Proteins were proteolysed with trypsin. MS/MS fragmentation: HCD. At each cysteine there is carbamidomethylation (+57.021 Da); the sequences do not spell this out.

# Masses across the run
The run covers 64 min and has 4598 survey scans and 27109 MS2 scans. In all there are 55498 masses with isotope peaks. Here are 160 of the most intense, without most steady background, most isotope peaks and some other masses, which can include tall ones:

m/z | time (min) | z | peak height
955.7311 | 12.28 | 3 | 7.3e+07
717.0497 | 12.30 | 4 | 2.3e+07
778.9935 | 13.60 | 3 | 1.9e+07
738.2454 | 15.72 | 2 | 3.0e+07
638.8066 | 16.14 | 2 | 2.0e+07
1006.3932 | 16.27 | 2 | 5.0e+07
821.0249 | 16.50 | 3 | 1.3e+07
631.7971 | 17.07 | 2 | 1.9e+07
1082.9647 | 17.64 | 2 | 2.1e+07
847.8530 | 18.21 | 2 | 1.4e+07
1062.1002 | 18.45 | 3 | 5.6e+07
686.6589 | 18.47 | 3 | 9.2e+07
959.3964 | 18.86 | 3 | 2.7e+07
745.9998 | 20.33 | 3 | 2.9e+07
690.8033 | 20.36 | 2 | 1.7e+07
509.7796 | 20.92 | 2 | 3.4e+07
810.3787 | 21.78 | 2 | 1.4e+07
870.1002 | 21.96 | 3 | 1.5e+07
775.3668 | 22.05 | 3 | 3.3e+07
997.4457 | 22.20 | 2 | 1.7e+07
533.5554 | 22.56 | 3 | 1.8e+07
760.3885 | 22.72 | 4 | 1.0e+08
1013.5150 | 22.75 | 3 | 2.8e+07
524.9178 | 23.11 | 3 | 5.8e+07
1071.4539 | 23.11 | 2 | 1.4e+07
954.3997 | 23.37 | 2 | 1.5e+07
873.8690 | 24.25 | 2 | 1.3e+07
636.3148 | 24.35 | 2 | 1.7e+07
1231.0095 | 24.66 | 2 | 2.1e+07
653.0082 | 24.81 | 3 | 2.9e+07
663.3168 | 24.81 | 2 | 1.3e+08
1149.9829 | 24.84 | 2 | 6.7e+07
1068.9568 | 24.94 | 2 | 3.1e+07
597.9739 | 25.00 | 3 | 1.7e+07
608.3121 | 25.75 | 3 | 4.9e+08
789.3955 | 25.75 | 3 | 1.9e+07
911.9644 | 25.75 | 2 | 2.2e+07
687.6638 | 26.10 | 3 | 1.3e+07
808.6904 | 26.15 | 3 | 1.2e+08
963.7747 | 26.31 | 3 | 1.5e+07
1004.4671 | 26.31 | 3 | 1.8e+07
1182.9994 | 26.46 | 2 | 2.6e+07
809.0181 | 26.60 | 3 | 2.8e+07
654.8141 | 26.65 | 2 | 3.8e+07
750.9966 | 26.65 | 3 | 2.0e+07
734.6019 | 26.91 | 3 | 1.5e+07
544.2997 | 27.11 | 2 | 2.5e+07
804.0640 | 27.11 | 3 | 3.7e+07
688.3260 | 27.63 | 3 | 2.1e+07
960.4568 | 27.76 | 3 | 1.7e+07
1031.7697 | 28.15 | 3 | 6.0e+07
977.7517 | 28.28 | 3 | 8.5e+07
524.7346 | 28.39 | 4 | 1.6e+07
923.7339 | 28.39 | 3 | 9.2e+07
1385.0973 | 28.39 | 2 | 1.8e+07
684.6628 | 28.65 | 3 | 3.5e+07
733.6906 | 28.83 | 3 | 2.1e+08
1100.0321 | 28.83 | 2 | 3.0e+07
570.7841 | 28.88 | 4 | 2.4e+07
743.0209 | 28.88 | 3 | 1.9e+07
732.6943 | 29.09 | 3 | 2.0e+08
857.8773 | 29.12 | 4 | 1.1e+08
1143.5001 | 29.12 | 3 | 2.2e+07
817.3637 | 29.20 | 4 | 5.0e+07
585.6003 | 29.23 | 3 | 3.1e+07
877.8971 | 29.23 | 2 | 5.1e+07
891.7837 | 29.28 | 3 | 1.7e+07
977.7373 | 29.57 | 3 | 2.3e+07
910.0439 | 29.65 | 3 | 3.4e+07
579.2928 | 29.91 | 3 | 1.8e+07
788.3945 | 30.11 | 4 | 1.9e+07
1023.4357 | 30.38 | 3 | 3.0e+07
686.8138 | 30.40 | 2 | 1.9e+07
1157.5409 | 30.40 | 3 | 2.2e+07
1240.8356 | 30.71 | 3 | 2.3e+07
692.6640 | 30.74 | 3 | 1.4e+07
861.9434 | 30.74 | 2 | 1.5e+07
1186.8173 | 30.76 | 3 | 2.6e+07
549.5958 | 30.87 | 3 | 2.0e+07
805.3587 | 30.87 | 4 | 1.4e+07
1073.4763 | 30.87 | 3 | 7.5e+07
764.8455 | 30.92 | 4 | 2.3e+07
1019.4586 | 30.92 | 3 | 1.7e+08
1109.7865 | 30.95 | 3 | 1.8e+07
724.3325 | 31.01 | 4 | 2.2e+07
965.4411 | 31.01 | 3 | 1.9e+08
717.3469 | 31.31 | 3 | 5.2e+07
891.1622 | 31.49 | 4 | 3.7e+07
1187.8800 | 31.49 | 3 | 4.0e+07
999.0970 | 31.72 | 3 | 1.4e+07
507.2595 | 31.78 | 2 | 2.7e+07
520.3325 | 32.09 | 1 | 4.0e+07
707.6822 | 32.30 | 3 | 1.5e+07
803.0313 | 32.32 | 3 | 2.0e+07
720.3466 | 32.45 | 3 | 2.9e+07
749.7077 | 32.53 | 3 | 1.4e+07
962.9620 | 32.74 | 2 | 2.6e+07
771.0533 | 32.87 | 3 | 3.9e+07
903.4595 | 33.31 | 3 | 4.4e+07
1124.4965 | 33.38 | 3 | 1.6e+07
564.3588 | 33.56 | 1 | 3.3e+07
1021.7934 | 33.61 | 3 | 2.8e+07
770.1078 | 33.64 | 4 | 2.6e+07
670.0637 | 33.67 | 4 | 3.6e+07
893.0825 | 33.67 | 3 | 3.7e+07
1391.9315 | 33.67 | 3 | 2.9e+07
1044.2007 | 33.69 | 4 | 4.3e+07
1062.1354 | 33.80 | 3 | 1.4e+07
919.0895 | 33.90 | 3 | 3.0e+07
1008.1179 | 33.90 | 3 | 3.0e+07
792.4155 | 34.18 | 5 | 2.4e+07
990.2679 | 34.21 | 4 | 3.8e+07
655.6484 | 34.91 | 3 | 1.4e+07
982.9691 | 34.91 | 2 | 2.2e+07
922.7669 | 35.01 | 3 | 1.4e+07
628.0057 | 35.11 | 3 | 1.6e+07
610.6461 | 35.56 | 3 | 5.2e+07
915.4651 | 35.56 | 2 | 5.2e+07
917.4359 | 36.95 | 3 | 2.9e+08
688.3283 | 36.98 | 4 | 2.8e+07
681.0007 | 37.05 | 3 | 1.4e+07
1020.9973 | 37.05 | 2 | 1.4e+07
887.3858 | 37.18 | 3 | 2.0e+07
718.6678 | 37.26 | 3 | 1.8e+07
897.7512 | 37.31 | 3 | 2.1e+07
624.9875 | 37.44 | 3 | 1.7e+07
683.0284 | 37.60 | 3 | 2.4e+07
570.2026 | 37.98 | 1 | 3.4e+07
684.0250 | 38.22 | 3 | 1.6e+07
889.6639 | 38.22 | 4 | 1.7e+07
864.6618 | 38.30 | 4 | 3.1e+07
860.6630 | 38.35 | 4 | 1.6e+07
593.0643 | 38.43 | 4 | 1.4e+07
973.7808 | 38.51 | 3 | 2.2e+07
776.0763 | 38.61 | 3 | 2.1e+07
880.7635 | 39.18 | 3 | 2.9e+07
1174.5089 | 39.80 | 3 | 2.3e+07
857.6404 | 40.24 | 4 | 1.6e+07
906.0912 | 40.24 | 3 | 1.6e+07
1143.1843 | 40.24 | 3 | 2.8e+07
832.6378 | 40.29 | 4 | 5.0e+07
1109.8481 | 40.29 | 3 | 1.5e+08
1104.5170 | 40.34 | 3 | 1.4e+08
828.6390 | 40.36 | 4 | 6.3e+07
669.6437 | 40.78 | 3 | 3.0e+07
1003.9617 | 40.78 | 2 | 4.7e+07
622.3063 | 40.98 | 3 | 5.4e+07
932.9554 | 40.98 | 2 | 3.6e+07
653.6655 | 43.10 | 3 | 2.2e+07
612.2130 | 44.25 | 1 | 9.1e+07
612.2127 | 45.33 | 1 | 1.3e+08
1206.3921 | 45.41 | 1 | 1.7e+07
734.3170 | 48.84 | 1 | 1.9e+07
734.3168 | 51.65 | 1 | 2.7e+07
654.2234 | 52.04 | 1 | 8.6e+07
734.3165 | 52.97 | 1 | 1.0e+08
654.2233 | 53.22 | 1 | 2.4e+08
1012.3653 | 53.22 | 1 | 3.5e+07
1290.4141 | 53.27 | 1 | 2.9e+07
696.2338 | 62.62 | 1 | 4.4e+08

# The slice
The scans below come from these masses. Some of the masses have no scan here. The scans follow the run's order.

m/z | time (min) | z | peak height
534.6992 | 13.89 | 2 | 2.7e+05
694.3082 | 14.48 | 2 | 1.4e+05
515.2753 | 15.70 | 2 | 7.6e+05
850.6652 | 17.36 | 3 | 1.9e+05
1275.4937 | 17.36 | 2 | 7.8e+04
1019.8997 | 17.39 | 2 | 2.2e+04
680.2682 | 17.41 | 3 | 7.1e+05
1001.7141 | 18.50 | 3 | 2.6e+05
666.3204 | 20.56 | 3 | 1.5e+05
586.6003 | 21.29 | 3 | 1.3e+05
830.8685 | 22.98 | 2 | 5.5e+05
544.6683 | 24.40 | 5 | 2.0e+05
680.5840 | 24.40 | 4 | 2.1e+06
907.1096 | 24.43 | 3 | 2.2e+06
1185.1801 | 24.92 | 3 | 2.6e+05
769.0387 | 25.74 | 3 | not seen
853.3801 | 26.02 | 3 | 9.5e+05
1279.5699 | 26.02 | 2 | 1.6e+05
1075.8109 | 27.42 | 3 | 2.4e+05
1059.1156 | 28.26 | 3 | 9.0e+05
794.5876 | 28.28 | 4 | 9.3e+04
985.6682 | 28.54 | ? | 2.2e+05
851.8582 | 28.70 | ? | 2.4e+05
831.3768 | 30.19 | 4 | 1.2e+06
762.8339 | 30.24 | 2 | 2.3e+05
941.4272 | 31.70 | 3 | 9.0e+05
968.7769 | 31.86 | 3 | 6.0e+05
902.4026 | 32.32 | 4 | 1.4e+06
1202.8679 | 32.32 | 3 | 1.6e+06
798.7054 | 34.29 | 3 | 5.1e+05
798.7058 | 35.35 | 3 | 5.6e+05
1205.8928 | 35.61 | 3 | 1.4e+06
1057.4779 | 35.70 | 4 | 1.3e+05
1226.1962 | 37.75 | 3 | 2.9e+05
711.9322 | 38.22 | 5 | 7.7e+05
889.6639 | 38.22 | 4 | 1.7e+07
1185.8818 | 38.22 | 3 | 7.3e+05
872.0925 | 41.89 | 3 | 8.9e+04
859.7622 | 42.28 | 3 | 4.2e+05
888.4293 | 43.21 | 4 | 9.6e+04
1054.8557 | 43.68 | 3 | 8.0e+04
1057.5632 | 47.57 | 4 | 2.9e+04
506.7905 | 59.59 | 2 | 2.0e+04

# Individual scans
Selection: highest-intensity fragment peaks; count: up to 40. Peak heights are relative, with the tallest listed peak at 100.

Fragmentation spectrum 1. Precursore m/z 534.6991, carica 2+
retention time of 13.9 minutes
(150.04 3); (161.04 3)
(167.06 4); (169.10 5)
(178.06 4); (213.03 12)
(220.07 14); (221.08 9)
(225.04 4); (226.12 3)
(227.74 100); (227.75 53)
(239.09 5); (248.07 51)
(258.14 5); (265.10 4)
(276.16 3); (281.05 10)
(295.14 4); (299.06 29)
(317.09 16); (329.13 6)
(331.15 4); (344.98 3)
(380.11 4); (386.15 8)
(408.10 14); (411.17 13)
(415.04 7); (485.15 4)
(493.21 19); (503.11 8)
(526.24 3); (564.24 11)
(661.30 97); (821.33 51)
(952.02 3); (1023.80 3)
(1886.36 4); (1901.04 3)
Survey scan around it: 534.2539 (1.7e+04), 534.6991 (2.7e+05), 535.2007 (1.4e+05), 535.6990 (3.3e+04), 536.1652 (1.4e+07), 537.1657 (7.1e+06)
What it could be:
- SCCPAGCEK: 99%
Interpreted peaks:
169.10 → internal PA
220.07 → a2
226.12 → internal PAG
248.07 → b2
258.14 → y2-H2O
276.16 → y2
329.13 → internal CPA
331.15 → y6^2
380.11 → a3
386.15 → internal CPAG
408.10 → b3
411.17 → y7^2
493.21 → y4
564.24 → y5
661.30 → y6
821.33 → y7

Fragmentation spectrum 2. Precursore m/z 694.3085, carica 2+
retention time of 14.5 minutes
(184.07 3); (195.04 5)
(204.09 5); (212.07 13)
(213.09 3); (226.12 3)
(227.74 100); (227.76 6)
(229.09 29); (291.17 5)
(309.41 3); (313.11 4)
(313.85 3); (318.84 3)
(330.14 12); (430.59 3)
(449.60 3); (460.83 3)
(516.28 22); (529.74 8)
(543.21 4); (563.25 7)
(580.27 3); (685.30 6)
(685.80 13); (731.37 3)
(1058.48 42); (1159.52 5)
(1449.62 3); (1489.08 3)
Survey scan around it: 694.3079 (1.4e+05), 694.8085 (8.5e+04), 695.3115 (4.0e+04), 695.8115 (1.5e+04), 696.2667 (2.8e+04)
What it could be:
- NNTPDDSQPQGSK: 90%
Interpreted peaks:
212.07 → b2-NH3
213.09 → internal PD
226.12 → internal QP
229.09 → b2
291.17 → y3
313.11 → b3-NH3
330.14 → b3
516.28 → y5
529.74 → y10^2
543.21 → internal PDDSQ
580.27 → y11^2
685.30 → prec-H2O^2
731.37 → y7
1058.48 → y10
1159.52 → y11

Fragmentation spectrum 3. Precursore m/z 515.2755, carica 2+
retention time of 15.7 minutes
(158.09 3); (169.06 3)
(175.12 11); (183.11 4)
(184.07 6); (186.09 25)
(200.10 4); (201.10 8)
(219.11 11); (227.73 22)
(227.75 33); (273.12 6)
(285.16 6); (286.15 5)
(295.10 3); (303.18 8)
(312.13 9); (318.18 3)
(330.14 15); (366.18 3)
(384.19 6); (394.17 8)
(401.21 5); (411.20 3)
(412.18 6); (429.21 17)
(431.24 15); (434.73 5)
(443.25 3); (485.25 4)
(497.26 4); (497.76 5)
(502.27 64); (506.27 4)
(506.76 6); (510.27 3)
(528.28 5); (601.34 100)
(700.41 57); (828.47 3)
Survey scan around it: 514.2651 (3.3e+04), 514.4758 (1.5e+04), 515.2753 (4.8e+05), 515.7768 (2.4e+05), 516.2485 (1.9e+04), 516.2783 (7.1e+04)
What it could be:
- GSGQVVAQQR: 99%
Interpreted peaks:
158.09 → y1-NH3
175.12 → y1
184.07 → b3-H2O
186.09 → internal GQ
200.10 → internal AQ
273.12 → internal SGQ
285.16 → internal GQV
286.15 → y2-NH3
303.18 → y2
312.13 → b4-H2O
330.14 → b4
401.21 → a5
411.20 → b5-H2O
412.18 → b5-NH3
429.21 → b5
431.24 → y3
434.73 → y8-NH3^2
443.25 → y8^2
485.25 → y4-NH3
502.27 → y4
506.27 → prec-H2O^2
506.76 → prec-NH3^2
510.27 → b6-H2O
528.28 → b6
601.34 → y5
700.41 → y6
828.47 → y7

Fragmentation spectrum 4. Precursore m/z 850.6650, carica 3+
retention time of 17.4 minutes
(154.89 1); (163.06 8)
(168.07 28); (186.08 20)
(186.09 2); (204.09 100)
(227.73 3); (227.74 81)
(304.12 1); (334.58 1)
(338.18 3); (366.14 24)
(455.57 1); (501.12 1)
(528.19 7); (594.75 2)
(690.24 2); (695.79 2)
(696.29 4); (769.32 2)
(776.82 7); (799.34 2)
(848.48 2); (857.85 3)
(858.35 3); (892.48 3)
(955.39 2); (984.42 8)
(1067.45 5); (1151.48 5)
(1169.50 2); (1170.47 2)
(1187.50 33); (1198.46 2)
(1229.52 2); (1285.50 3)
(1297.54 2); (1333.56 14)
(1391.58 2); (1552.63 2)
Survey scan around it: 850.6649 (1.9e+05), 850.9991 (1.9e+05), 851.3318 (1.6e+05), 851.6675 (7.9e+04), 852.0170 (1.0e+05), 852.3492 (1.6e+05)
What it could be:
- N(+1565.56)ASNMEYR: 90%
Interpreted peaks:
168.07 → oxonium HexNAc-2H2O
186.08 → oxonium HexNAc-H2O
186.09 → b2
204.09 → oxonium HexNAc
338.18 → y2
366.14 → oxonium HexHexNAc
528.19 → oxonium Hex2HexNAc
695.79 → Y2^2
776.82 → Y3^2
799.34 → y6
857.85 → Y4^2
858.35 → Y4^2 13C
984.42 → Y0
1187.50 → Y1
1333.56 → Y1+Fuc
1552.63 → Y3

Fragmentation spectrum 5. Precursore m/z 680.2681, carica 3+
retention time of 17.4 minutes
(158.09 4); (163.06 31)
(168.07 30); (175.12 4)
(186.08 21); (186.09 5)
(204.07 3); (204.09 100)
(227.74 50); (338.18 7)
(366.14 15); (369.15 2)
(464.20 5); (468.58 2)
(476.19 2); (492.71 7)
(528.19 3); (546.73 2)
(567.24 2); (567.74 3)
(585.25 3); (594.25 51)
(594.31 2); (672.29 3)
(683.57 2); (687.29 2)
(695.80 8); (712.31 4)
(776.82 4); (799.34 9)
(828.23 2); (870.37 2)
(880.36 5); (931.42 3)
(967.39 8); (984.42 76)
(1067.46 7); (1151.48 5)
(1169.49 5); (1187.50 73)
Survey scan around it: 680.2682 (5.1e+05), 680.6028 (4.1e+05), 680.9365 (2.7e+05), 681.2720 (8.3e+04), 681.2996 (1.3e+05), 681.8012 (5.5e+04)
What it could be:
- N(+1054.37)ASNMEYR: 90%
Interpreted peaks:
158.09 → a2
168.07 → oxonium HexNAc-2H2O
175.12 → y1
186.08 → oxonium HexNAc-H2O
186.09 → b2
204.09 → oxonium HexNAc
338.18 → y2
366.14 → oxonium HexHexNAc
369.15 → b4-H2O
464.20 → Y2^3
492.71 → Y0^2
528.19 → oxonium Hex2HexNAc
594.25 → Y1^2
695.80 → Y2^2
712.31 → y5
776.82 → Y3^2
799.34 → y6
870.37 → y7
984.42 → Y0
1187.50 → Y1

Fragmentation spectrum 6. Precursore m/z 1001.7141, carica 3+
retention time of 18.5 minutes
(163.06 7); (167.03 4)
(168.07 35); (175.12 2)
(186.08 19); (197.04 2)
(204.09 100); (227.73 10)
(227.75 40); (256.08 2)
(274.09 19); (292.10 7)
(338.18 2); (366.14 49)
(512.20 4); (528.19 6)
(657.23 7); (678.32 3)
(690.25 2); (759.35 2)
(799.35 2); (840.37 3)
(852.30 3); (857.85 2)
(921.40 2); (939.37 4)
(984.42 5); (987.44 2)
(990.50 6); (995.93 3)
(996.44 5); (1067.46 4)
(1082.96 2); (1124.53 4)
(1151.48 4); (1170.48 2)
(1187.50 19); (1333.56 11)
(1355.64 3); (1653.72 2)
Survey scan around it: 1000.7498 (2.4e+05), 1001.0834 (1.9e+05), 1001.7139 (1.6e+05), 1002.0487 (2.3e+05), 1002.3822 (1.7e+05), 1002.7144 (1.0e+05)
What it could be:
- N(+2018.71)ASNMEYR: 90%
Interpreted peaks:
168.07 → oxonium HexNAc-2H2O
175.12 → y1
186.08 → oxonium HexNAc-H2O
204.09 → oxonium HexNAc
274.09 → oxonium NeuAc-H2O
292.10 → oxonium NeuAc
338.18 → y2
366.14 → oxonium HexHexNAc
512.20 → oxonium HexHexNAcFuc
528.19 → oxonium Hex2HexNAc
657.23 → oxonium HexHexNAcNeuAc
799.35 → y6
857.85 → Y4^2
984.42 → Y0
1187.50 → Y1
1333.56 → Y1+Fuc

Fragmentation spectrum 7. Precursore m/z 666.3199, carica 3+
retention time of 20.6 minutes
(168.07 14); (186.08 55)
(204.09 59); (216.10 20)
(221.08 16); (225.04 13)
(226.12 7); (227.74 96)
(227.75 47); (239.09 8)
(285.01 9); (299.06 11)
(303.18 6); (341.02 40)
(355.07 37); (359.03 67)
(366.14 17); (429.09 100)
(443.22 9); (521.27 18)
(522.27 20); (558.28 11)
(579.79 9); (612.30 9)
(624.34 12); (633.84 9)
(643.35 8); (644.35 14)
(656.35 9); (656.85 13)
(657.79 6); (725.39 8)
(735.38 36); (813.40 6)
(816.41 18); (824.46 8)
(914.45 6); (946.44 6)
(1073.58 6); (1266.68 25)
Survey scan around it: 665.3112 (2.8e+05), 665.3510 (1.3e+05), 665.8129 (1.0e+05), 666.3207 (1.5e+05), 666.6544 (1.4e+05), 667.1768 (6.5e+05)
What it could be: unknown

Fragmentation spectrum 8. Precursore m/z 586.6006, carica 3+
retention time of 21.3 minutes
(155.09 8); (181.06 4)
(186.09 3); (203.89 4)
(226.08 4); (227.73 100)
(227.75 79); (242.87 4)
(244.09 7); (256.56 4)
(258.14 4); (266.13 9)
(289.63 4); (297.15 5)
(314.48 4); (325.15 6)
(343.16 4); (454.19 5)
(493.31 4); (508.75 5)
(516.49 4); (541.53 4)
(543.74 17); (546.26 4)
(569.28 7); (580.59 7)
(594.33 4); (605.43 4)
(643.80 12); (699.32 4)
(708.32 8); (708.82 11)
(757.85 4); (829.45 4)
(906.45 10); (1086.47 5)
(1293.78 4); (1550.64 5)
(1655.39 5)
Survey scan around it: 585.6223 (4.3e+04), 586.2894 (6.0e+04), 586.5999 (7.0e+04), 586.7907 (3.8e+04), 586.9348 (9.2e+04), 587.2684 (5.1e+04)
What it could be:
- ENVELSPTTGHCNSGR: 90%
Interpreted peaks:
226.08 → b2-H2O
244.09 → b2
325.15 → b3-H2O
343.16 → b3
454.19 → b4-H2O
543.74 → y10^2
580.59 → prec-H2O^3
643.80 → y12^2
699.32 → y13-H2O^2
708.32 → y13^2
708.82 → y13^2 13C
757.85 → y14^2
1086.47 → y10

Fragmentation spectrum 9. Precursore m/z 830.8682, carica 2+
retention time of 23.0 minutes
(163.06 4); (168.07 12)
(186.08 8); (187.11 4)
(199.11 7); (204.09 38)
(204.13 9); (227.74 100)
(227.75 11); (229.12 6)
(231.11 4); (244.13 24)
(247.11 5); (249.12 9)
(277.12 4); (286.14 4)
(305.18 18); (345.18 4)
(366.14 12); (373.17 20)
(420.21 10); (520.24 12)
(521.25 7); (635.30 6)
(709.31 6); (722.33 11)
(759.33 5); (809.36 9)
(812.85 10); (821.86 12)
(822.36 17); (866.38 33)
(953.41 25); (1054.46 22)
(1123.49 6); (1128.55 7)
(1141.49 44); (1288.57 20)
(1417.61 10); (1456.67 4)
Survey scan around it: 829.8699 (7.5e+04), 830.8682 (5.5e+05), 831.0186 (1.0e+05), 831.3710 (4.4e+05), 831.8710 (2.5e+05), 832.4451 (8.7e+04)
What it could be:
- TQTVYDSDSQSGSSAK: 60%
Interpreted peaks:
305.18 → y3
821.86 → prec-H2O^2
822.36 → prec-NH3^2
866.38 → y9
953.41 → y10

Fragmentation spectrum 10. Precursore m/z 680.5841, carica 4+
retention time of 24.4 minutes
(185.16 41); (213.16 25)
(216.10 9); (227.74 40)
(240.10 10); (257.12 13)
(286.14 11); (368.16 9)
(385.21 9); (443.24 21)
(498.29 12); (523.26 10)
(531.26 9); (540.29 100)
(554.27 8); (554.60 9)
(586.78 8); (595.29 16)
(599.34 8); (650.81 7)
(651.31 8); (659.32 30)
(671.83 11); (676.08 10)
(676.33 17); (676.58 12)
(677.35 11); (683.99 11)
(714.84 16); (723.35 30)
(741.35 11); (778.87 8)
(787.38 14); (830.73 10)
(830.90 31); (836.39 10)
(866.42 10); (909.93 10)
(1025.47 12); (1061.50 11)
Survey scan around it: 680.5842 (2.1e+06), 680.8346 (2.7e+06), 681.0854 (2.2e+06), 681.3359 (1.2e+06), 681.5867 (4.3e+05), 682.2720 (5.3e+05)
What it could be:
- VLDGLTAGSSSASQQQQQQQHPPGNR: 99%
Interpreted peaks:
185.16 → a2
213.16 → b2
216.10 → internal SQ
257.12 → internal QQ
286.14 → internal LDG
385.21 → b4
443.24 → y4
498.29 → b5
523.26 → y5-NH3
531.26 → y9^2
540.29 → y5
554.27 → y14^3
554.60 → y14^3 13C
586.78 → y10-NH3^2
595.29 → y10^2
599.34 → b6
650.81 → y11-NH3^2
651.31 → y11-NH3^2 13C
659.32 → y11^2
676.08 → prec-H2O^4
676.33 → prec-NH3^4
676.58 → prec-NH3^4 13C
677.35 → y6
683.99 → y19^3
714.84 → y12-NH3^2
723.35 → y12^2
741.35 → y21^3
778.87 → y13-NH3^2
787.38 → y13^2
830.90 → y14^2
836.39 → y24^3
866.42 → y15^2
909.93 → y16^2
1025.47 → y19^2

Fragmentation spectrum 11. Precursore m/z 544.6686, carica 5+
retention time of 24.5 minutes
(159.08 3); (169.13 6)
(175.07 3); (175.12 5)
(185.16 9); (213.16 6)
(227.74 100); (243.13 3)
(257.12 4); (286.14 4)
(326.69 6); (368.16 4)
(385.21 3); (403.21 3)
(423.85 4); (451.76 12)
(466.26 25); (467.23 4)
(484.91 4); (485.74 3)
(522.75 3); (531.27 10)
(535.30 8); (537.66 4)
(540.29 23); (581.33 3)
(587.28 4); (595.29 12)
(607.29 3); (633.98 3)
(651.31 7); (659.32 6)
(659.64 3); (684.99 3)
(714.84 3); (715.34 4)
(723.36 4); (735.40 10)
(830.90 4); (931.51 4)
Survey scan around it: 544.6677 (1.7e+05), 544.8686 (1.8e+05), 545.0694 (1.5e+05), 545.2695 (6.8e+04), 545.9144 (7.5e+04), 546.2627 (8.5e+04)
The same neutral mass as scan 10, at another charge and at about the same time. The peaks in common include that scan's b2, b4, y5, y9^2, y10^2, y11^2, y12^2 and y14^2.
What it could be:
- VLDGLTAGSSSASQQQQQQQHPPGNR: 90%
Interpreted peaks:
175.12 → y1
185.16 → a2
213.16 → b2
286.14 → internal LDG
385.21 → b4
403.21 → y7^2
467.23 → y8^2
522.75 → y9-NH3^2
531.27 → y9^2
540.29 → y5
581.33 → b6-H2O
595.29 → y10^2
659.32 → y11^2
714.84 → y12-NH3^2
715.34 → y12-NH3^2 13C
723.36 → y12^2
830.90 → y14^2

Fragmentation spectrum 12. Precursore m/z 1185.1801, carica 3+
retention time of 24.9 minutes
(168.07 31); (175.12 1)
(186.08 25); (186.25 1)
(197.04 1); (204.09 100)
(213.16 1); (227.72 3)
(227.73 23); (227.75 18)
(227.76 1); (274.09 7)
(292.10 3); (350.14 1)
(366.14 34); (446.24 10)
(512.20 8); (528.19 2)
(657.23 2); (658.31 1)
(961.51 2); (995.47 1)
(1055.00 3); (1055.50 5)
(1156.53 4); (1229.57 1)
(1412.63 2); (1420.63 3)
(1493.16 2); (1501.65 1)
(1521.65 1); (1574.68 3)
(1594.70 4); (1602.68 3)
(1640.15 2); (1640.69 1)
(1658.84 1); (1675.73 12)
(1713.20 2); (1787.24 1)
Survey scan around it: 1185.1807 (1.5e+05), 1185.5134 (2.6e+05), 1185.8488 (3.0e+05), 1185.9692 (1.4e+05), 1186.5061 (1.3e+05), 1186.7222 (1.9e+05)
What it could be: no reliable match

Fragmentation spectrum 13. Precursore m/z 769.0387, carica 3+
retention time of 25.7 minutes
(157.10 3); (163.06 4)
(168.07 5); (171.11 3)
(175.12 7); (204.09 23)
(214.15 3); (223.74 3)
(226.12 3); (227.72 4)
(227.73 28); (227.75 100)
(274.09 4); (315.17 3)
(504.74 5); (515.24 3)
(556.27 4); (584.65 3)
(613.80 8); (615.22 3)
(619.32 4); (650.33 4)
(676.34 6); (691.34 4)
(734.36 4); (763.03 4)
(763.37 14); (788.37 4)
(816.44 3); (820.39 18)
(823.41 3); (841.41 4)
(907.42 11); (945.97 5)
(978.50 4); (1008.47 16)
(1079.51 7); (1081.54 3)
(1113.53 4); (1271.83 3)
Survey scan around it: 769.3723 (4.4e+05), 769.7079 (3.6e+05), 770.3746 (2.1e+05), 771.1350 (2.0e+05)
What it could be:
- QLEGQGVAESNLATSGSGQSSAAR: 90%
Interpreted peaks:
175.12 → y1
214.15 → a2
315.17 → internal SNL
504.74 → y11^2
556.27 → b5
619.32 → y6
676.34 → y7
763.03 → prec-H2O^3
763.37 → y8
788.37 → y17-H2O^2
820.39 → y9
907.42 → y10
1008.47 → y11
1079.51 → y12
1113.53 → b11

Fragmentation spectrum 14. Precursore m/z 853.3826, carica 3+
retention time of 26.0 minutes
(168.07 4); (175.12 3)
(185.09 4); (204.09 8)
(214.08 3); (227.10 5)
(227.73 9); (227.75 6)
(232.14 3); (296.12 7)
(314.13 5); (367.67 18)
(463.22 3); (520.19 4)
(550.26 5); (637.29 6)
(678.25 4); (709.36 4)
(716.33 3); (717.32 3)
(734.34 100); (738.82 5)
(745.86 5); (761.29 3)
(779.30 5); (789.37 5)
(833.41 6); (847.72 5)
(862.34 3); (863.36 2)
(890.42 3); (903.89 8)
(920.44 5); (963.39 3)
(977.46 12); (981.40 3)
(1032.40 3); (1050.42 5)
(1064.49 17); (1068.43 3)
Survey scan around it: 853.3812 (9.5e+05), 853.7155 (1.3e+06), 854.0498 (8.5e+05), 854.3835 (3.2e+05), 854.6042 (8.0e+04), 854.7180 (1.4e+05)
What it could be:
- SSSEESATTTSPESISGSVPSSGSSGR: 99%
Interpreted peaks:
175.12 → y1
185.09 → internal SP
227.10 → internal PE
232.14 → y2
296.12 → internal SPE-H2O
314.13 → internal SPE
367.67 → y8^2
463.22 → y5
520.19 → b5
550.26 → y6
637.29 → y7
678.25 → b7
716.33 → y8-H2O
717.32 → y8-NH3
734.34 → y8
745.86 → y16^2
761.29 → b8-H2O
779.30 → b8
789.37 → y17^2
833.41 → y9
862.34 → b9-H2O
890.42 → y19^2
920.44 → y10
963.39 → b10-H2O
977.46 → y11
981.40 → b10
1050.42 → b11-H2O
1064.49 → y12
1068.43 → b11

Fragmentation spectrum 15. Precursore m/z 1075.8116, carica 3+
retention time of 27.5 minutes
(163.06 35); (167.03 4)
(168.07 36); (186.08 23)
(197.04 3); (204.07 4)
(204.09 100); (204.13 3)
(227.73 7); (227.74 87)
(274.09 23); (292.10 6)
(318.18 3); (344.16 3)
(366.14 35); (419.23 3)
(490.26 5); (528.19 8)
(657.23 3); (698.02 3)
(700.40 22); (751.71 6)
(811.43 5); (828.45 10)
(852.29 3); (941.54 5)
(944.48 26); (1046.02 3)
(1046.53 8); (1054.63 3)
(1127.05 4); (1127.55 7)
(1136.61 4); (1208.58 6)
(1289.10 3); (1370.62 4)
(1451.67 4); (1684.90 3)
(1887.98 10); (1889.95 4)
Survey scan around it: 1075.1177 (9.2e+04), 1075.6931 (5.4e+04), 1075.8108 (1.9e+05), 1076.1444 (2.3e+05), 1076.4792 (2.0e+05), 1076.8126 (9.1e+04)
What it could be:
- TNQSAELIQPIATNGK, glycosylated (about 1541 Da of glycan, composition uncertain): 90%
Interpreted peaks:
168.07 → oxonium HexNAc-2H2O
186.08 → oxonium HexNAc-H2O
204.09 → oxonium HexNAc
204.13 → y2
318.18 → y3
344.16 → b3
366.14 → oxonium HexHexNAc
419.23 → y4
490.26 → y5
528.19 → oxonium Hex2HexNAc
700.40 → y7
751.71 → Y3^3
811.43 → y8-NH3
828.45 → y8
941.54 → y9
944.48 → Y1^2
1046.02 → Y2^2
1054.63 → y10
1127.05 → Y3^2
1127.55 → Y3^2 13C
1289.10 → Y5^2

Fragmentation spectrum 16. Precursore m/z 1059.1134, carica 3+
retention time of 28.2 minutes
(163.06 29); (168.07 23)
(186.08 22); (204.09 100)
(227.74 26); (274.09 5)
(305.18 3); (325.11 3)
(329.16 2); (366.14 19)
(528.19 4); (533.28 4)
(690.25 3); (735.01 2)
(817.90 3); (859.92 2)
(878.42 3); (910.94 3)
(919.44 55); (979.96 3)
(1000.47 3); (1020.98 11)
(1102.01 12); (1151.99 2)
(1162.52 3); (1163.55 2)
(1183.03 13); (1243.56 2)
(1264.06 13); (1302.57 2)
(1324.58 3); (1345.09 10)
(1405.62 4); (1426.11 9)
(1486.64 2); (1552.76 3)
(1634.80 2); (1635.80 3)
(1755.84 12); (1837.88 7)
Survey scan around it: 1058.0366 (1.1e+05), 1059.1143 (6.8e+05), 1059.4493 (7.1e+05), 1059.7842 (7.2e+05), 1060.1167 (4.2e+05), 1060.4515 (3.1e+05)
What it could be:
- RGDLNINM(+15.99)TSPMGTK plus an N-glycan near 1525 Da; its composition is open: 90%
Interpreted peaks:
168.07 → oxonium HexNAc-2H2O
186.08 → oxonium HexNAc-H2O
204.09 → oxonium HexNAc
305.18 → y3
329.16 → b3
366.14 → oxonium HexHexNAc
528.19 → oxonium Hex2HexNAc
533.28 → y5
735.01 → Y2+Fuc^3
1000.47 → Y1+Fuc^2
1102.01 → Y2+Fuc^2

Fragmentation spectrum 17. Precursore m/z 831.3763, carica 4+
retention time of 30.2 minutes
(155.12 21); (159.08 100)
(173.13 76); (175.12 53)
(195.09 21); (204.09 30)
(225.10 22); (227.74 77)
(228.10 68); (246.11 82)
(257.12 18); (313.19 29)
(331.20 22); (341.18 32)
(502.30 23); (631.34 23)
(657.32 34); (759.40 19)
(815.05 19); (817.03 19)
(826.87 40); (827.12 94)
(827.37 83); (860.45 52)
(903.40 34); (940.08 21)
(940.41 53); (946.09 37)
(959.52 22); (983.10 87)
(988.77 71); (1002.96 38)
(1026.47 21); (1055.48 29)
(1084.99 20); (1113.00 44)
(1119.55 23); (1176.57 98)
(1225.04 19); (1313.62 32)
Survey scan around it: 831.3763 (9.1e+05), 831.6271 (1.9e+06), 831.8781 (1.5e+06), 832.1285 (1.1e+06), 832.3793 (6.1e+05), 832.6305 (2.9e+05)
What it could be:
- TGSIQQCVSHGYAFSQEEHGCVTQEEVVR: 99%
Interpreted peaks:
159.08 → b2
175.12 → y1
195.09 → internal HG
225.10 → internal SH
228.10 → b3-H2O
246.11 → b3
257.12 → internal QQ
341.18 → b4-H2O
502.30 → y4
631.34 → y5
657.32 → y11^2
759.40 → y6
817.03 → y21^3
826.87 → prec-H2O^4
827.12 → prec-NH3^4
827.37 → prec-NH3^4 13C
860.45 → y7
903.40 → y23^3
946.09 → y24^3
959.52 → y8
988.77 → y25^3
1002.96 → y17^2
1026.47 → y26^3
1055.48 → y27^3
1113.00 → y19^2
1119.55 → y9
1176.57 → y10
1225.04 → y21^2
1313.62 → y11

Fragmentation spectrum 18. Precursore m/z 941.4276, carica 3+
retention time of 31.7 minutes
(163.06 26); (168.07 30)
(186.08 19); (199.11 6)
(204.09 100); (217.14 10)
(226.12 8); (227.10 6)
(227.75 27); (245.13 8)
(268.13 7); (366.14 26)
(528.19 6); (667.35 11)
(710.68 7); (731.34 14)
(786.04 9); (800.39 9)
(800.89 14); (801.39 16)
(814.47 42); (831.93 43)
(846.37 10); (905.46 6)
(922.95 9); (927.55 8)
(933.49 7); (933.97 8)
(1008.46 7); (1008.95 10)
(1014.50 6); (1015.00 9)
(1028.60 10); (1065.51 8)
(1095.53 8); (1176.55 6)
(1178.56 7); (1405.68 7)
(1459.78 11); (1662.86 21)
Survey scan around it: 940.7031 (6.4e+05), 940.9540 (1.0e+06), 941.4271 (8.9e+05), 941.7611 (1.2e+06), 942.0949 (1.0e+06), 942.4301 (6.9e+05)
What it could be:
- VSN(+1362.48)MTLPASAEVLK: 90%
Interpreted peaks:
168.07 → oxonium HexNAc-2H2O
186.08 → oxonium HexNAc-H2O
204.09 → oxonium HexNAc
366.14 → oxonium HexHexNAc
528.19 → oxonium Hex2HexNAc
814.47 → y8
831.93 → Y1^2
927.55 → y9
933.49 → Y2^2
1014.50 → Y3^2
1015.00 → Y3^2 13C
1028.60 → y10
1095.53 → Y4^2
1176.55 → Y5^2
1459.78 → Y0
1662.86 → Y1

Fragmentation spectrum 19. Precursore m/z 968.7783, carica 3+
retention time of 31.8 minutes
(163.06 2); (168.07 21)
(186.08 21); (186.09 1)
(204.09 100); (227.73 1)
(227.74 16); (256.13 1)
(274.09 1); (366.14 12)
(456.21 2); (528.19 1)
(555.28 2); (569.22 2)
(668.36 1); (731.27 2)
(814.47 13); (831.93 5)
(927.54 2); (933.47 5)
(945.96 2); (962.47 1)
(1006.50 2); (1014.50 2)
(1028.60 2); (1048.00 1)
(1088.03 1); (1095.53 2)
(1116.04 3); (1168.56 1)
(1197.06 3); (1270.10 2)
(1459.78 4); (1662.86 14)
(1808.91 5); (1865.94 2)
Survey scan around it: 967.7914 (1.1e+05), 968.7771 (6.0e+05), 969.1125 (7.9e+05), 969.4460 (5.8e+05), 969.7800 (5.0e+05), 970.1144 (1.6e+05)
What it could be:
- VSN(+1444.53)MTLPASAEVLK: 90%
Interpreted peaks:
168.07 → oxonium HexNAc-2H2O
186.08 → oxonium HexNAc-H2O
204.09 → oxonium HexNAc
256.13 → internal PAS
366.14 → oxonium HexHexNAc
456.21 → internal PASAE
528.19 → oxonium Hex2HexNAc
555.28 → internal PASAEV
814.47 → y8
831.93 → Y1^2
927.54 → y9
933.47 → Y2^2
1006.50 → Y2+Fuc^2
1014.50 → Y3^2
1028.60 → y10
1095.53 → Y4^2
1459.78 → Y0
1662.86 → Y1
1808.91 → Y1+Fuc
1865.94 → Y2

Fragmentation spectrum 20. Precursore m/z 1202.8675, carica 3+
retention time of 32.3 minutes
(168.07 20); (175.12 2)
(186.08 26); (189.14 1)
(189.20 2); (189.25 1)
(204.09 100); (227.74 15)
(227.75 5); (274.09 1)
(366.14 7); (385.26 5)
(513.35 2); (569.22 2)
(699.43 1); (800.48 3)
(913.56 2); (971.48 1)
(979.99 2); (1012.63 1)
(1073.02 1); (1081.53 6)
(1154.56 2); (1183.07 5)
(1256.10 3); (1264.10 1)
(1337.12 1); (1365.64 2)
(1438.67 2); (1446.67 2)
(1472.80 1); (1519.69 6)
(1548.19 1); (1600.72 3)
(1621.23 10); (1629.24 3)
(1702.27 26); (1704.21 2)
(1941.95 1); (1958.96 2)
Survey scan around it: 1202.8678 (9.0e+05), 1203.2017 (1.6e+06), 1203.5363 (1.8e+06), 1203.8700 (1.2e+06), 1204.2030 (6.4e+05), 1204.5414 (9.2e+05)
What it could be:
- GEGN(+1647.61)ETNNMVITWKPLR: 90%
Interpreted peaks:
168.07 → oxonium HexNAc-2H2O
175.12 → y1
186.08 → oxonium HexNAc-H2O
204.09 → oxonium HexNAc
366.14 → oxonium HexHexNAc
385.26 → y3
513.35 → y4
699.43 → y5
800.48 → y6
913.56 → y7
979.99 → Y0^2
1012.63 → y8
1081.53 → Y1^2
1154.56 → Y1+Fuc^2
1183.07 → Y2^2
1256.10 → Y2+Fuc^2
1264.10 → Y3^2
1472.80 → y12
1958.96 → Y0

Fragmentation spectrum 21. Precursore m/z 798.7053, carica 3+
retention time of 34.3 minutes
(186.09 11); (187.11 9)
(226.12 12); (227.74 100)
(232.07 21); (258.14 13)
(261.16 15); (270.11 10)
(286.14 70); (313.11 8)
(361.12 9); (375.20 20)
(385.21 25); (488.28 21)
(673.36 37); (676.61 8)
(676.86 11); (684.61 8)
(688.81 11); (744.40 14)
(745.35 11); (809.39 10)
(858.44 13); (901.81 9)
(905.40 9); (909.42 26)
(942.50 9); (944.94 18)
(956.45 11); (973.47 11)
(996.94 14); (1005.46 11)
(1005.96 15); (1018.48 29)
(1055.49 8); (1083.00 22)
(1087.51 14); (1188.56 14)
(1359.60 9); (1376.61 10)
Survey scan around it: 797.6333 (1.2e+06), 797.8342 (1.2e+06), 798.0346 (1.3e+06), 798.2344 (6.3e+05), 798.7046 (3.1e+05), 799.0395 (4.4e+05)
What it could be:
- N(+0.98)GLVSSCSVIGMTNDNAGQLNNK: 95%
Interpreted peaks:
186.09 → internal NA
187.11 → internal VS
258.14 → a3
261.16 → y2
286.14 → b3
375.20 → y3
385.21 → b4
488.28 → y4
673.36 → y6
688.81 → y13^2
744.40 → y7
858.44 → y8
905.40 → b9
909.42 → y17-H2O^2
973.47 → y9
996.94 → y19-NH3^2
1005.46 → y19^2
1005.96 → y19^2 13C
1018.48 → b10
1087.51 → y10
1188.56 → y11
1359.60 → y13-NH3
1376.61 → y13

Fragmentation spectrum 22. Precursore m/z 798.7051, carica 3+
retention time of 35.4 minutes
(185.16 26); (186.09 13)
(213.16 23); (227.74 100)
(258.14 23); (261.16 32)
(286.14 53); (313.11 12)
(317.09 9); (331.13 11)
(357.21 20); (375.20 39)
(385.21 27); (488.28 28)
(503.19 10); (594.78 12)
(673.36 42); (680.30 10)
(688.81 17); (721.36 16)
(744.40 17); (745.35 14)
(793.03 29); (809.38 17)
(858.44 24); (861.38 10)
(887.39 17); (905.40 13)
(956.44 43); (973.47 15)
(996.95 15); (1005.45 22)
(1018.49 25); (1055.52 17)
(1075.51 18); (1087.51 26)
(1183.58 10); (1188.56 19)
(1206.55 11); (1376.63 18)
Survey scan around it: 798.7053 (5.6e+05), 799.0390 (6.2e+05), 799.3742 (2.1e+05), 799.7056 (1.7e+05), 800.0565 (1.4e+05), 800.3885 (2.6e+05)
Same precursor as scan 21. Recurring here: that scan's y7, y8, y9, y10, y11, y13, y13^2 and y19^2.
What it could be:
- N(+0.98)GLVSSCSVIGMTNDNAGQLNNK: 98%
Interpreted peaks:
185.16 → internal LV-CO
186.09 → internal NA
213.16 → internal LV
258.14 → a3
261.16 → y2
286.14 → b3
313.11 → internal TND-H2O
331.13 → internal TND
357.21 → a4
375.20 → y3
385.21 → b4
488.28 → y4
594.78 → y11^2
673.36 → y6
680.30 → y13-NH3^2
688.81 → y13^2
744.40 → y7
745.35 → y14^2
793.03 → prec-NH3^3
858.44 → y8
887.39 → b9-H2O
905.40 → b9
956.44 → y9-NH3
973.47 → y9
996.95 → y19-NH3^2
1005.45 → y19^2
1018.49 → b10
1075.51 → b11
1087.51 → y10
1188.56 → y11
1206.55 → b12
1376.63 → y13

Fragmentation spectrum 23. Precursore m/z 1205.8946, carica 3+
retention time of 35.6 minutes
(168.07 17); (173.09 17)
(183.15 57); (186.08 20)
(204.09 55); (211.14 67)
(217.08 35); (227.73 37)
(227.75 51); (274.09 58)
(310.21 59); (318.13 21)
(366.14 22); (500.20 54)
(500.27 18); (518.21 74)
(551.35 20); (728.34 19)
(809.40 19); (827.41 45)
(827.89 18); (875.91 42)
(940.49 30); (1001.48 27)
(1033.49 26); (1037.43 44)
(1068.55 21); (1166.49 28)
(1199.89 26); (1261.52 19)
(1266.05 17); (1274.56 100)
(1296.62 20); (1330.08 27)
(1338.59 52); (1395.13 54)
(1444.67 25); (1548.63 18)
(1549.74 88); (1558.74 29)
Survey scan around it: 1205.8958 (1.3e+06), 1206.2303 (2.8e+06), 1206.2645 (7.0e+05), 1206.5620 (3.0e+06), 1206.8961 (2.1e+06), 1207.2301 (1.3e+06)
What it could be:
- EATDTPIVIQPASATETTQLTADSHPSYHTDGFN: 60%
Interpreted peaks:
173.09 → a2
183.15 → internal PI-CO
211.14 → internal PI
217.08 → internal TD
310.21 → internal PIV
318.13 → internal TDT
500.20 → b5-H2O
518.21 → b5
551.35 → internal PIVIQ
728.34 → b7
809.40 → b8-H2O
827.41 → b8
940.49 → b9
1037.43 → y9
1068.55 → b10
1199.89 → prec-H2O^3
1261.52 → y11
1266.05 → y24-NH3^2
1274.56 → y24^2
1330.08 → y25-NH3^2
1338.59 → y25^2
1395.13 → y26^2
1444.67 → y27^2
1548.63 → y14
1549.74 → y29^2

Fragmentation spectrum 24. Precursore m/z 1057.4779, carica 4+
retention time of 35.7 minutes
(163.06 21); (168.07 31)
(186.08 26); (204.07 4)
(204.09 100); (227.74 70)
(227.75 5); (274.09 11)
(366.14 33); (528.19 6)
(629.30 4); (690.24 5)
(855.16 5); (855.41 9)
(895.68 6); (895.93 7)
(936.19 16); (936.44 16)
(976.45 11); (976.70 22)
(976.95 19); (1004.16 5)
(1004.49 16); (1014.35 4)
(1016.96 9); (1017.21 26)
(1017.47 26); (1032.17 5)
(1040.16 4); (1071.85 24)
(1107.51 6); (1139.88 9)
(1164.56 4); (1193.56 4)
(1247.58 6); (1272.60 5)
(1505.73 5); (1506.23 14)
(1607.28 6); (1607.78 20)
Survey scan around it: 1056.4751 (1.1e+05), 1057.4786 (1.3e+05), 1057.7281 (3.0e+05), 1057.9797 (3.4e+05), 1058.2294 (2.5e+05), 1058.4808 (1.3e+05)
What it could be: no peptide assigned

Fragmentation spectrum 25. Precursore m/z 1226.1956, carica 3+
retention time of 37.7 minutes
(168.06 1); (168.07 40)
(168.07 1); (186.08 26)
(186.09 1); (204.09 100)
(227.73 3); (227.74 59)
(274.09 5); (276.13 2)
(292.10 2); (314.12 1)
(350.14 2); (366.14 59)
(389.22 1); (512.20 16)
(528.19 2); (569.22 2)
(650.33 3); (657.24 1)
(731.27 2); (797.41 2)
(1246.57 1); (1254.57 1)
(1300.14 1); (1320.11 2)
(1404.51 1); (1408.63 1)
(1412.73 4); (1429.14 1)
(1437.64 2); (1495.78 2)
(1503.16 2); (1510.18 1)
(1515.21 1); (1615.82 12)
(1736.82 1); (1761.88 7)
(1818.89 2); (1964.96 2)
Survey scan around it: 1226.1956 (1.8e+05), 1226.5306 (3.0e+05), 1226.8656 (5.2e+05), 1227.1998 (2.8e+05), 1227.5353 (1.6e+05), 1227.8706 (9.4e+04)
What it could be:
- FQLLN(+2262.81)FSSSELK with an M+1 precursor: 90%
Interpreted peaks:
168.07 → oxonium HexNAc-2H2O
186.08 → oxonium HexNAc-H2O
204.09 → oxonium HexNAc
274.09 → oxonium NeuAc-H2O
276.13 → b2
292.10 → oxonium NeuAc
366.14 → oxonium HexHexNAc
389.22 → b3
512.20 → oxonium HexHexNAcFuc
528.19 → oxonium Hex2HexNAc
650.33 → y6
657.24 → oxonium HexHexNAcNeuAc
797.41 → y7
1412.73 → Y0
1615.82 → Y1
1761.88 → Y1+Fuc
1818.89 → Y2
1964.96 → Y2+Fuc

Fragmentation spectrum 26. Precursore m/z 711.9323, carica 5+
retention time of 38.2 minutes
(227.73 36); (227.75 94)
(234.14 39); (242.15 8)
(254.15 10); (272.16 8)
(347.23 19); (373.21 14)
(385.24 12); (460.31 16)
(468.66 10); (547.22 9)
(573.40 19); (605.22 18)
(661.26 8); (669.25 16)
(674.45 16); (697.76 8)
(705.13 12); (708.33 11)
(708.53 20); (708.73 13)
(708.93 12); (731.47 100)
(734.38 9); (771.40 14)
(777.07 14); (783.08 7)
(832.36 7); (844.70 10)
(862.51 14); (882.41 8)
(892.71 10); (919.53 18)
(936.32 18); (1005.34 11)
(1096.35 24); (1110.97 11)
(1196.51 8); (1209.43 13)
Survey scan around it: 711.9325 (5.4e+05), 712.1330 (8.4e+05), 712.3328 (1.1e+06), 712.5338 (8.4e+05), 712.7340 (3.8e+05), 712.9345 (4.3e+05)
What it could be:
- KECENCDCLQGFQLTHSLGGGTGSGMGTLLISK: 99%
Interpreted peaks:
234.14 → y2
242.15 → internal LQ
254.15 → internal GTL-H2O
272.16 → internal GTL
347.23 → y3
385.24 → internal GTLL
460.31 → y4
468.66 → b7^2
547.22 → b4
573.40 → y5
605.22 → b9^2
661.26 → b5
669.25 → b10^2
674.45 → y6
697.76 → b11^2
708.33 → prec-H2O^5
708.53 → prec-NH3^5
708.73 → prec-NH3^5 13C
708.93 → prec-NH3^5 13C2
731.47 → y7
783.08 → y24^3
862.51 → y8
919.53 → y9
936.32 → b7
1096.35 → b8
1110.97 → b18^2
1196.51 → b21^2
1209.43 → b9

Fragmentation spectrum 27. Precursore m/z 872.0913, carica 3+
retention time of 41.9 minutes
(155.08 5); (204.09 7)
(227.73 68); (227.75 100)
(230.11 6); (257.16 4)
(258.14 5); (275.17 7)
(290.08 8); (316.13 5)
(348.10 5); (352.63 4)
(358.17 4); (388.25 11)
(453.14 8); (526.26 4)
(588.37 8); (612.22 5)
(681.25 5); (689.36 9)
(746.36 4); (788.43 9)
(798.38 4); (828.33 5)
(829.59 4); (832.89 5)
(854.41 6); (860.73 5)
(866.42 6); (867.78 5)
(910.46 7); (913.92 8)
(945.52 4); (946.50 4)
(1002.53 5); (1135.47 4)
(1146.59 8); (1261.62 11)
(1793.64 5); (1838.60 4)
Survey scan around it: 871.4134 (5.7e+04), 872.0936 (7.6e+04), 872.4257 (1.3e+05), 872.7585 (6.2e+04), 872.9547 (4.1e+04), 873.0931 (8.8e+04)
What it could be:
- ATQQFLVYCEIDGSGNGWTVLQK: 90%
Interpreted peaks:
155.08 → b2-H2O
257.16 → y2-H2O
258.14 → y2-NH3
275.17 → y2
316.13 → internal GSGN
358.17 → internal TQQ
388.25 → y3
453.14 → internal YCE
588.37 → y5
689.36 → b6
788.43 → b7
866.42 → prec-NH3^3
913.92 → y16^2
945.52 → y8
1002.53 → y9
1146.59 → y11
1261.62 → y12

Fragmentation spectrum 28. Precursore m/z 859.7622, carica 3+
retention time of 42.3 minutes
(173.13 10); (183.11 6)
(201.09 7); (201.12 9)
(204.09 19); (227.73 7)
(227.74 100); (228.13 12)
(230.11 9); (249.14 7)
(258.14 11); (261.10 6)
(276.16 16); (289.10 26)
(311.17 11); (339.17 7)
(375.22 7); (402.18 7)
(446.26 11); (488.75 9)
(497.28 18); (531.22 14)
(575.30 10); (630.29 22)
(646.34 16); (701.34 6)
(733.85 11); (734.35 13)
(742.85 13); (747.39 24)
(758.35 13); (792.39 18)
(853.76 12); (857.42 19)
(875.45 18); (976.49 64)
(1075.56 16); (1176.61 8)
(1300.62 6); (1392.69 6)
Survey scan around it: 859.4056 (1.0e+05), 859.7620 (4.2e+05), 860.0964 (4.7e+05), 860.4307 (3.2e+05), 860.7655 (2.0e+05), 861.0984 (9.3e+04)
What it could be:
- AGCIEVQVQSLDTTVTQTAEAVEK: 99%
Interpreted peaks:
173.13 → internal SL-CO
183.11 → internal SL-H2O
201.09 → internal AE
201.12 → internal SL
228.13 → internal VQ
230.11 → internal TQ
258.14 → y2-H2O
261.10 → a3
276.16 → y2
289.10 → b3
375.22 → y3
402.18 → b4
446.26 → y4
488.75 → y9^2
531.22 → b5
575.30 → y5
630.29 → b6
646.34 → y6
747.39 → y7
758.35 → b7
853.76 → prec-H2O^3
857.42 → b8
875.45 → y8
976.49 → y9
1075.56 → y10
1176.61 → y11
1300.62 → b12
1392.69 → y13

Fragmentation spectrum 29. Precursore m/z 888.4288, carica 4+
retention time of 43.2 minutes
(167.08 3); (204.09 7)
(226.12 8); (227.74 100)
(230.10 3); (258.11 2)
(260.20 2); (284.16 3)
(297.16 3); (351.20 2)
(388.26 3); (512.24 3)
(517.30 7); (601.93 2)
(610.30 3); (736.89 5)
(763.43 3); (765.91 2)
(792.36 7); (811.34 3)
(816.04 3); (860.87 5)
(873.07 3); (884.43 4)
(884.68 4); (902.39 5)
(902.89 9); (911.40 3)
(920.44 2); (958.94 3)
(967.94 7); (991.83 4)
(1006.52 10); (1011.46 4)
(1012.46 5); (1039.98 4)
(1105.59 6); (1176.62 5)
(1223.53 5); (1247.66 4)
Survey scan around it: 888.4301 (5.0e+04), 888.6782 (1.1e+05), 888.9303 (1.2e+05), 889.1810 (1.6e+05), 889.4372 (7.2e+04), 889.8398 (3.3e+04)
What it could be:
- CPPGVVPACHNSEDTVTISGPQAAVNEFVEQLK: 90%
Interpreted peaks:
230.10 → a2
260.20 → y2
297.16 → internal PQA
351.20 → internal PPGV
388.26 → y3
517.30 → y4
610.30 → b6
736.89 → y13^2
763.43 → y6
811.34 → b15^2
860.87 → b16^2
902.39 → b17-H2O^2
902.89 → b17-H2O^2 13C
911.40 → b17^2
958.94 → b18-H2O^2
967.94 → b18^2
1006.52 → y8
1011.46 → b19^2
1039.98 → b20^2
1105.59 → y9
1176.62 → y10
1247.66 → y11

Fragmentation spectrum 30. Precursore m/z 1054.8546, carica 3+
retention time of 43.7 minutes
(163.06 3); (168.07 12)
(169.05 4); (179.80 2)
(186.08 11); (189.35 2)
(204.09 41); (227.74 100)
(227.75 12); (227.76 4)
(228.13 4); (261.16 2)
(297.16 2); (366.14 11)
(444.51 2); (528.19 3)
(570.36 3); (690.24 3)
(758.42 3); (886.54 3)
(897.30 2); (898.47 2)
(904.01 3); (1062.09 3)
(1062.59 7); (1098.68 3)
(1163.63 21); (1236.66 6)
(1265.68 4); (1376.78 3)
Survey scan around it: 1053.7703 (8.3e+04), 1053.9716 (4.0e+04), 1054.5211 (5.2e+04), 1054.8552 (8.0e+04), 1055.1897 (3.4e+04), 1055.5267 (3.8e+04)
What it could be:
- N(+1038.38)LSFATIYDVLSTKPVLNK with an M+1 precursor: 90%
Interpreted peaks:
168.07 → oxonium HexNAc-2H2O
186.08 → oxonium HexNAc-H2O
204.09 → oxonium HexNAc
228.13 → b2
261.16 → y2
297.16 → b3-H2O
366.14 → oxonium HexHexNAc
528.19 → oxonium Hex2HexNAc
570.36 → y5
886.54 → y8
1062.09 → Y0^2
1062.59 → Y0^2 13C
1098.68 → y10
1163.63 → Y1^2
1236.66 → Y1+Fuc^2
1376.78 → y12

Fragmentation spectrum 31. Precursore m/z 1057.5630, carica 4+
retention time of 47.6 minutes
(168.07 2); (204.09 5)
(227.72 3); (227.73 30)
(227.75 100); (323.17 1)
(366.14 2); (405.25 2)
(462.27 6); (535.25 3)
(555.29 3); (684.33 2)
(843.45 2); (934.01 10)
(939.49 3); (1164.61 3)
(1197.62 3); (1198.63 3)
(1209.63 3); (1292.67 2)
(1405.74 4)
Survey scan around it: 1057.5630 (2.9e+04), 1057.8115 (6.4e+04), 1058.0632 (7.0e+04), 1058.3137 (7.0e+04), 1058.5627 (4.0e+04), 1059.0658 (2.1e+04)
What it could be:
- QQTQQLQTLQPQPPQPDPPPIPPGPIPVPMALLEPEPGR: 60%
Interpreted peaks:
555.29 → y5
684.33 → y6
934.01 → y18^2
1197.62 → b10
1198.63 → b10 13C
1209.63 → y11
1405.74 → y13

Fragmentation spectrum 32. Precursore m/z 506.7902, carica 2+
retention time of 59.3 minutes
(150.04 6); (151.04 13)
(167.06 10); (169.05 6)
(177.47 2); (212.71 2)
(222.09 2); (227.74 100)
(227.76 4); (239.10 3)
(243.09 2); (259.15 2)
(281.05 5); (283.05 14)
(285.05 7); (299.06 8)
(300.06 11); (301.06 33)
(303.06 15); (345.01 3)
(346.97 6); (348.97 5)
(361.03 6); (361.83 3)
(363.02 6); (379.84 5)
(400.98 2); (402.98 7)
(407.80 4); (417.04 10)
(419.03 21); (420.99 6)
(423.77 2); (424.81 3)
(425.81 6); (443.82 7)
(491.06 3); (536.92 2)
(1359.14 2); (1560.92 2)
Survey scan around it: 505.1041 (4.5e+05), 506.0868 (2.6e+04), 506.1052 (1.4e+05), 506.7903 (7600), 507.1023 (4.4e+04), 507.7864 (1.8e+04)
What it could be:
- RLLVCSHK: 60%
Interpreted peaks: nothing assigned

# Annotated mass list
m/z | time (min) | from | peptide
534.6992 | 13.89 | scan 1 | SCCPAGCEK
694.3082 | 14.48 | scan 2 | NNTPDDSQPQGSK
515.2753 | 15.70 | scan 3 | GSGQVVAQQR
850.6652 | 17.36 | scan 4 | N(+1565.56)ASNMEYR
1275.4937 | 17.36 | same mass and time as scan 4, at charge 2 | N(+1565.56)ASNMEYR
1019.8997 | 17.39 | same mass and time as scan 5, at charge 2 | N(+1054.37)ASNMEYR
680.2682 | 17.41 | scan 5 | N(+1054.37)ASNMEYR
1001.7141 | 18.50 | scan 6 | N(+2018.71)ASNMEYR
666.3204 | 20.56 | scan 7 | unknown
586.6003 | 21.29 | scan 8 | ENVELSPTTGHCNSGR
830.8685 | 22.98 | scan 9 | TQTVYDSDSQSGSSAK (uncertain)
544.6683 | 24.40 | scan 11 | VLDGLTAGSSSASQQQQQQQHPPGNR
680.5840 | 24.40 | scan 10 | VLDGLTAGSSSASQQQQQQQHPPGNR
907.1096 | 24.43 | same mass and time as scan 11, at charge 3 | VLDGLTAGSSSASQQQQQQQHPPGNR
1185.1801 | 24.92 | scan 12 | unknown
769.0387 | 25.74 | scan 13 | QLEGQGVAESNLATSGSGQSSAAR
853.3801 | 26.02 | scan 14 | SSSEESATTTSPESISGSVPSSGSSGR
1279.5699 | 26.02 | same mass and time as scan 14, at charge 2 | SSSEESATTTSPESISGSVPSSGSSGR
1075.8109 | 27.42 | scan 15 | TNQSAELIQPIATNGK, glycosylated (about 1541 Da of glycan, composition uncertain)
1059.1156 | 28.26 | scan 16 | RGDLNINM(+15.99)TSPMGTK carrying about 1525 Da of N-glycan of unsettled composition
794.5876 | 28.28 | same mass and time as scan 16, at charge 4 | RGDLNINM(+15.99)TSPMGTK with an N-glycan of about 1525 Da, composition not settled
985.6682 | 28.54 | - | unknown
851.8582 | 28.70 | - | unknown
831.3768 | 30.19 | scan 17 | TGSIQQCVSHGYAFSQEEHGCVTQEEVVR
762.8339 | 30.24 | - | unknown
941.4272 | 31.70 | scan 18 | VSN(+1362.48)MTLPASAEVLK
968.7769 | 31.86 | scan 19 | VSN(+1444.53)MTLPASAEVLK
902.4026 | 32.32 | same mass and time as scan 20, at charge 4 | GEGN(+1647.61)ETNNMVITWKPLR
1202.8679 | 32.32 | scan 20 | GEGN(+1647.61)ETNNMVITWKPLR
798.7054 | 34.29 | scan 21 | N(+0.98)GLVSSCSVIGMTNDNAGQLNNK
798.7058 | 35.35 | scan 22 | N(+0.98)GLVSSCSVIGMTNDNAGQLNNK
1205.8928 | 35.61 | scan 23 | EATDTPIVIQPASATETTQLTADSHPSYHTDGFN (uncertain)
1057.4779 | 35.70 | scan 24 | unknown
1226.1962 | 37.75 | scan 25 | FQLLN(+2262.81)FSSSELK with an M+1 precursor
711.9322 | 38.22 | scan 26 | KECENCDCLQGFQLTHSLGGGTGSGMGTLLISK
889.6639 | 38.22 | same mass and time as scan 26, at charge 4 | KECENCDCLQGFQLTHSLGGGTGSGMGTLLISK
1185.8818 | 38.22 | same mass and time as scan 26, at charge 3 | KECENCDCLQGFQLTHSLGGGTGSGMGTLLISK
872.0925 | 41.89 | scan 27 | ATQQFLVYCEIDGSGNGWTVLQK
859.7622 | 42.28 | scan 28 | AGCIEVQVQSLDTTVTQTAEAVEK
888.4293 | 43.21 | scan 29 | CPPGVVPACHNSEDTVTISGPQAAVNEFVEQLK
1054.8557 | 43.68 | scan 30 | N(+1038.38)LSFATIYDVLSTKPVLNK with an M+1 precursor
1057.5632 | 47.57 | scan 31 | QQTQQLQTLQPQPPQPDPPPIPPGPIPVPMALLEPEPGR (uncertain)
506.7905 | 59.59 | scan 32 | RLLVCSHK (uncertain)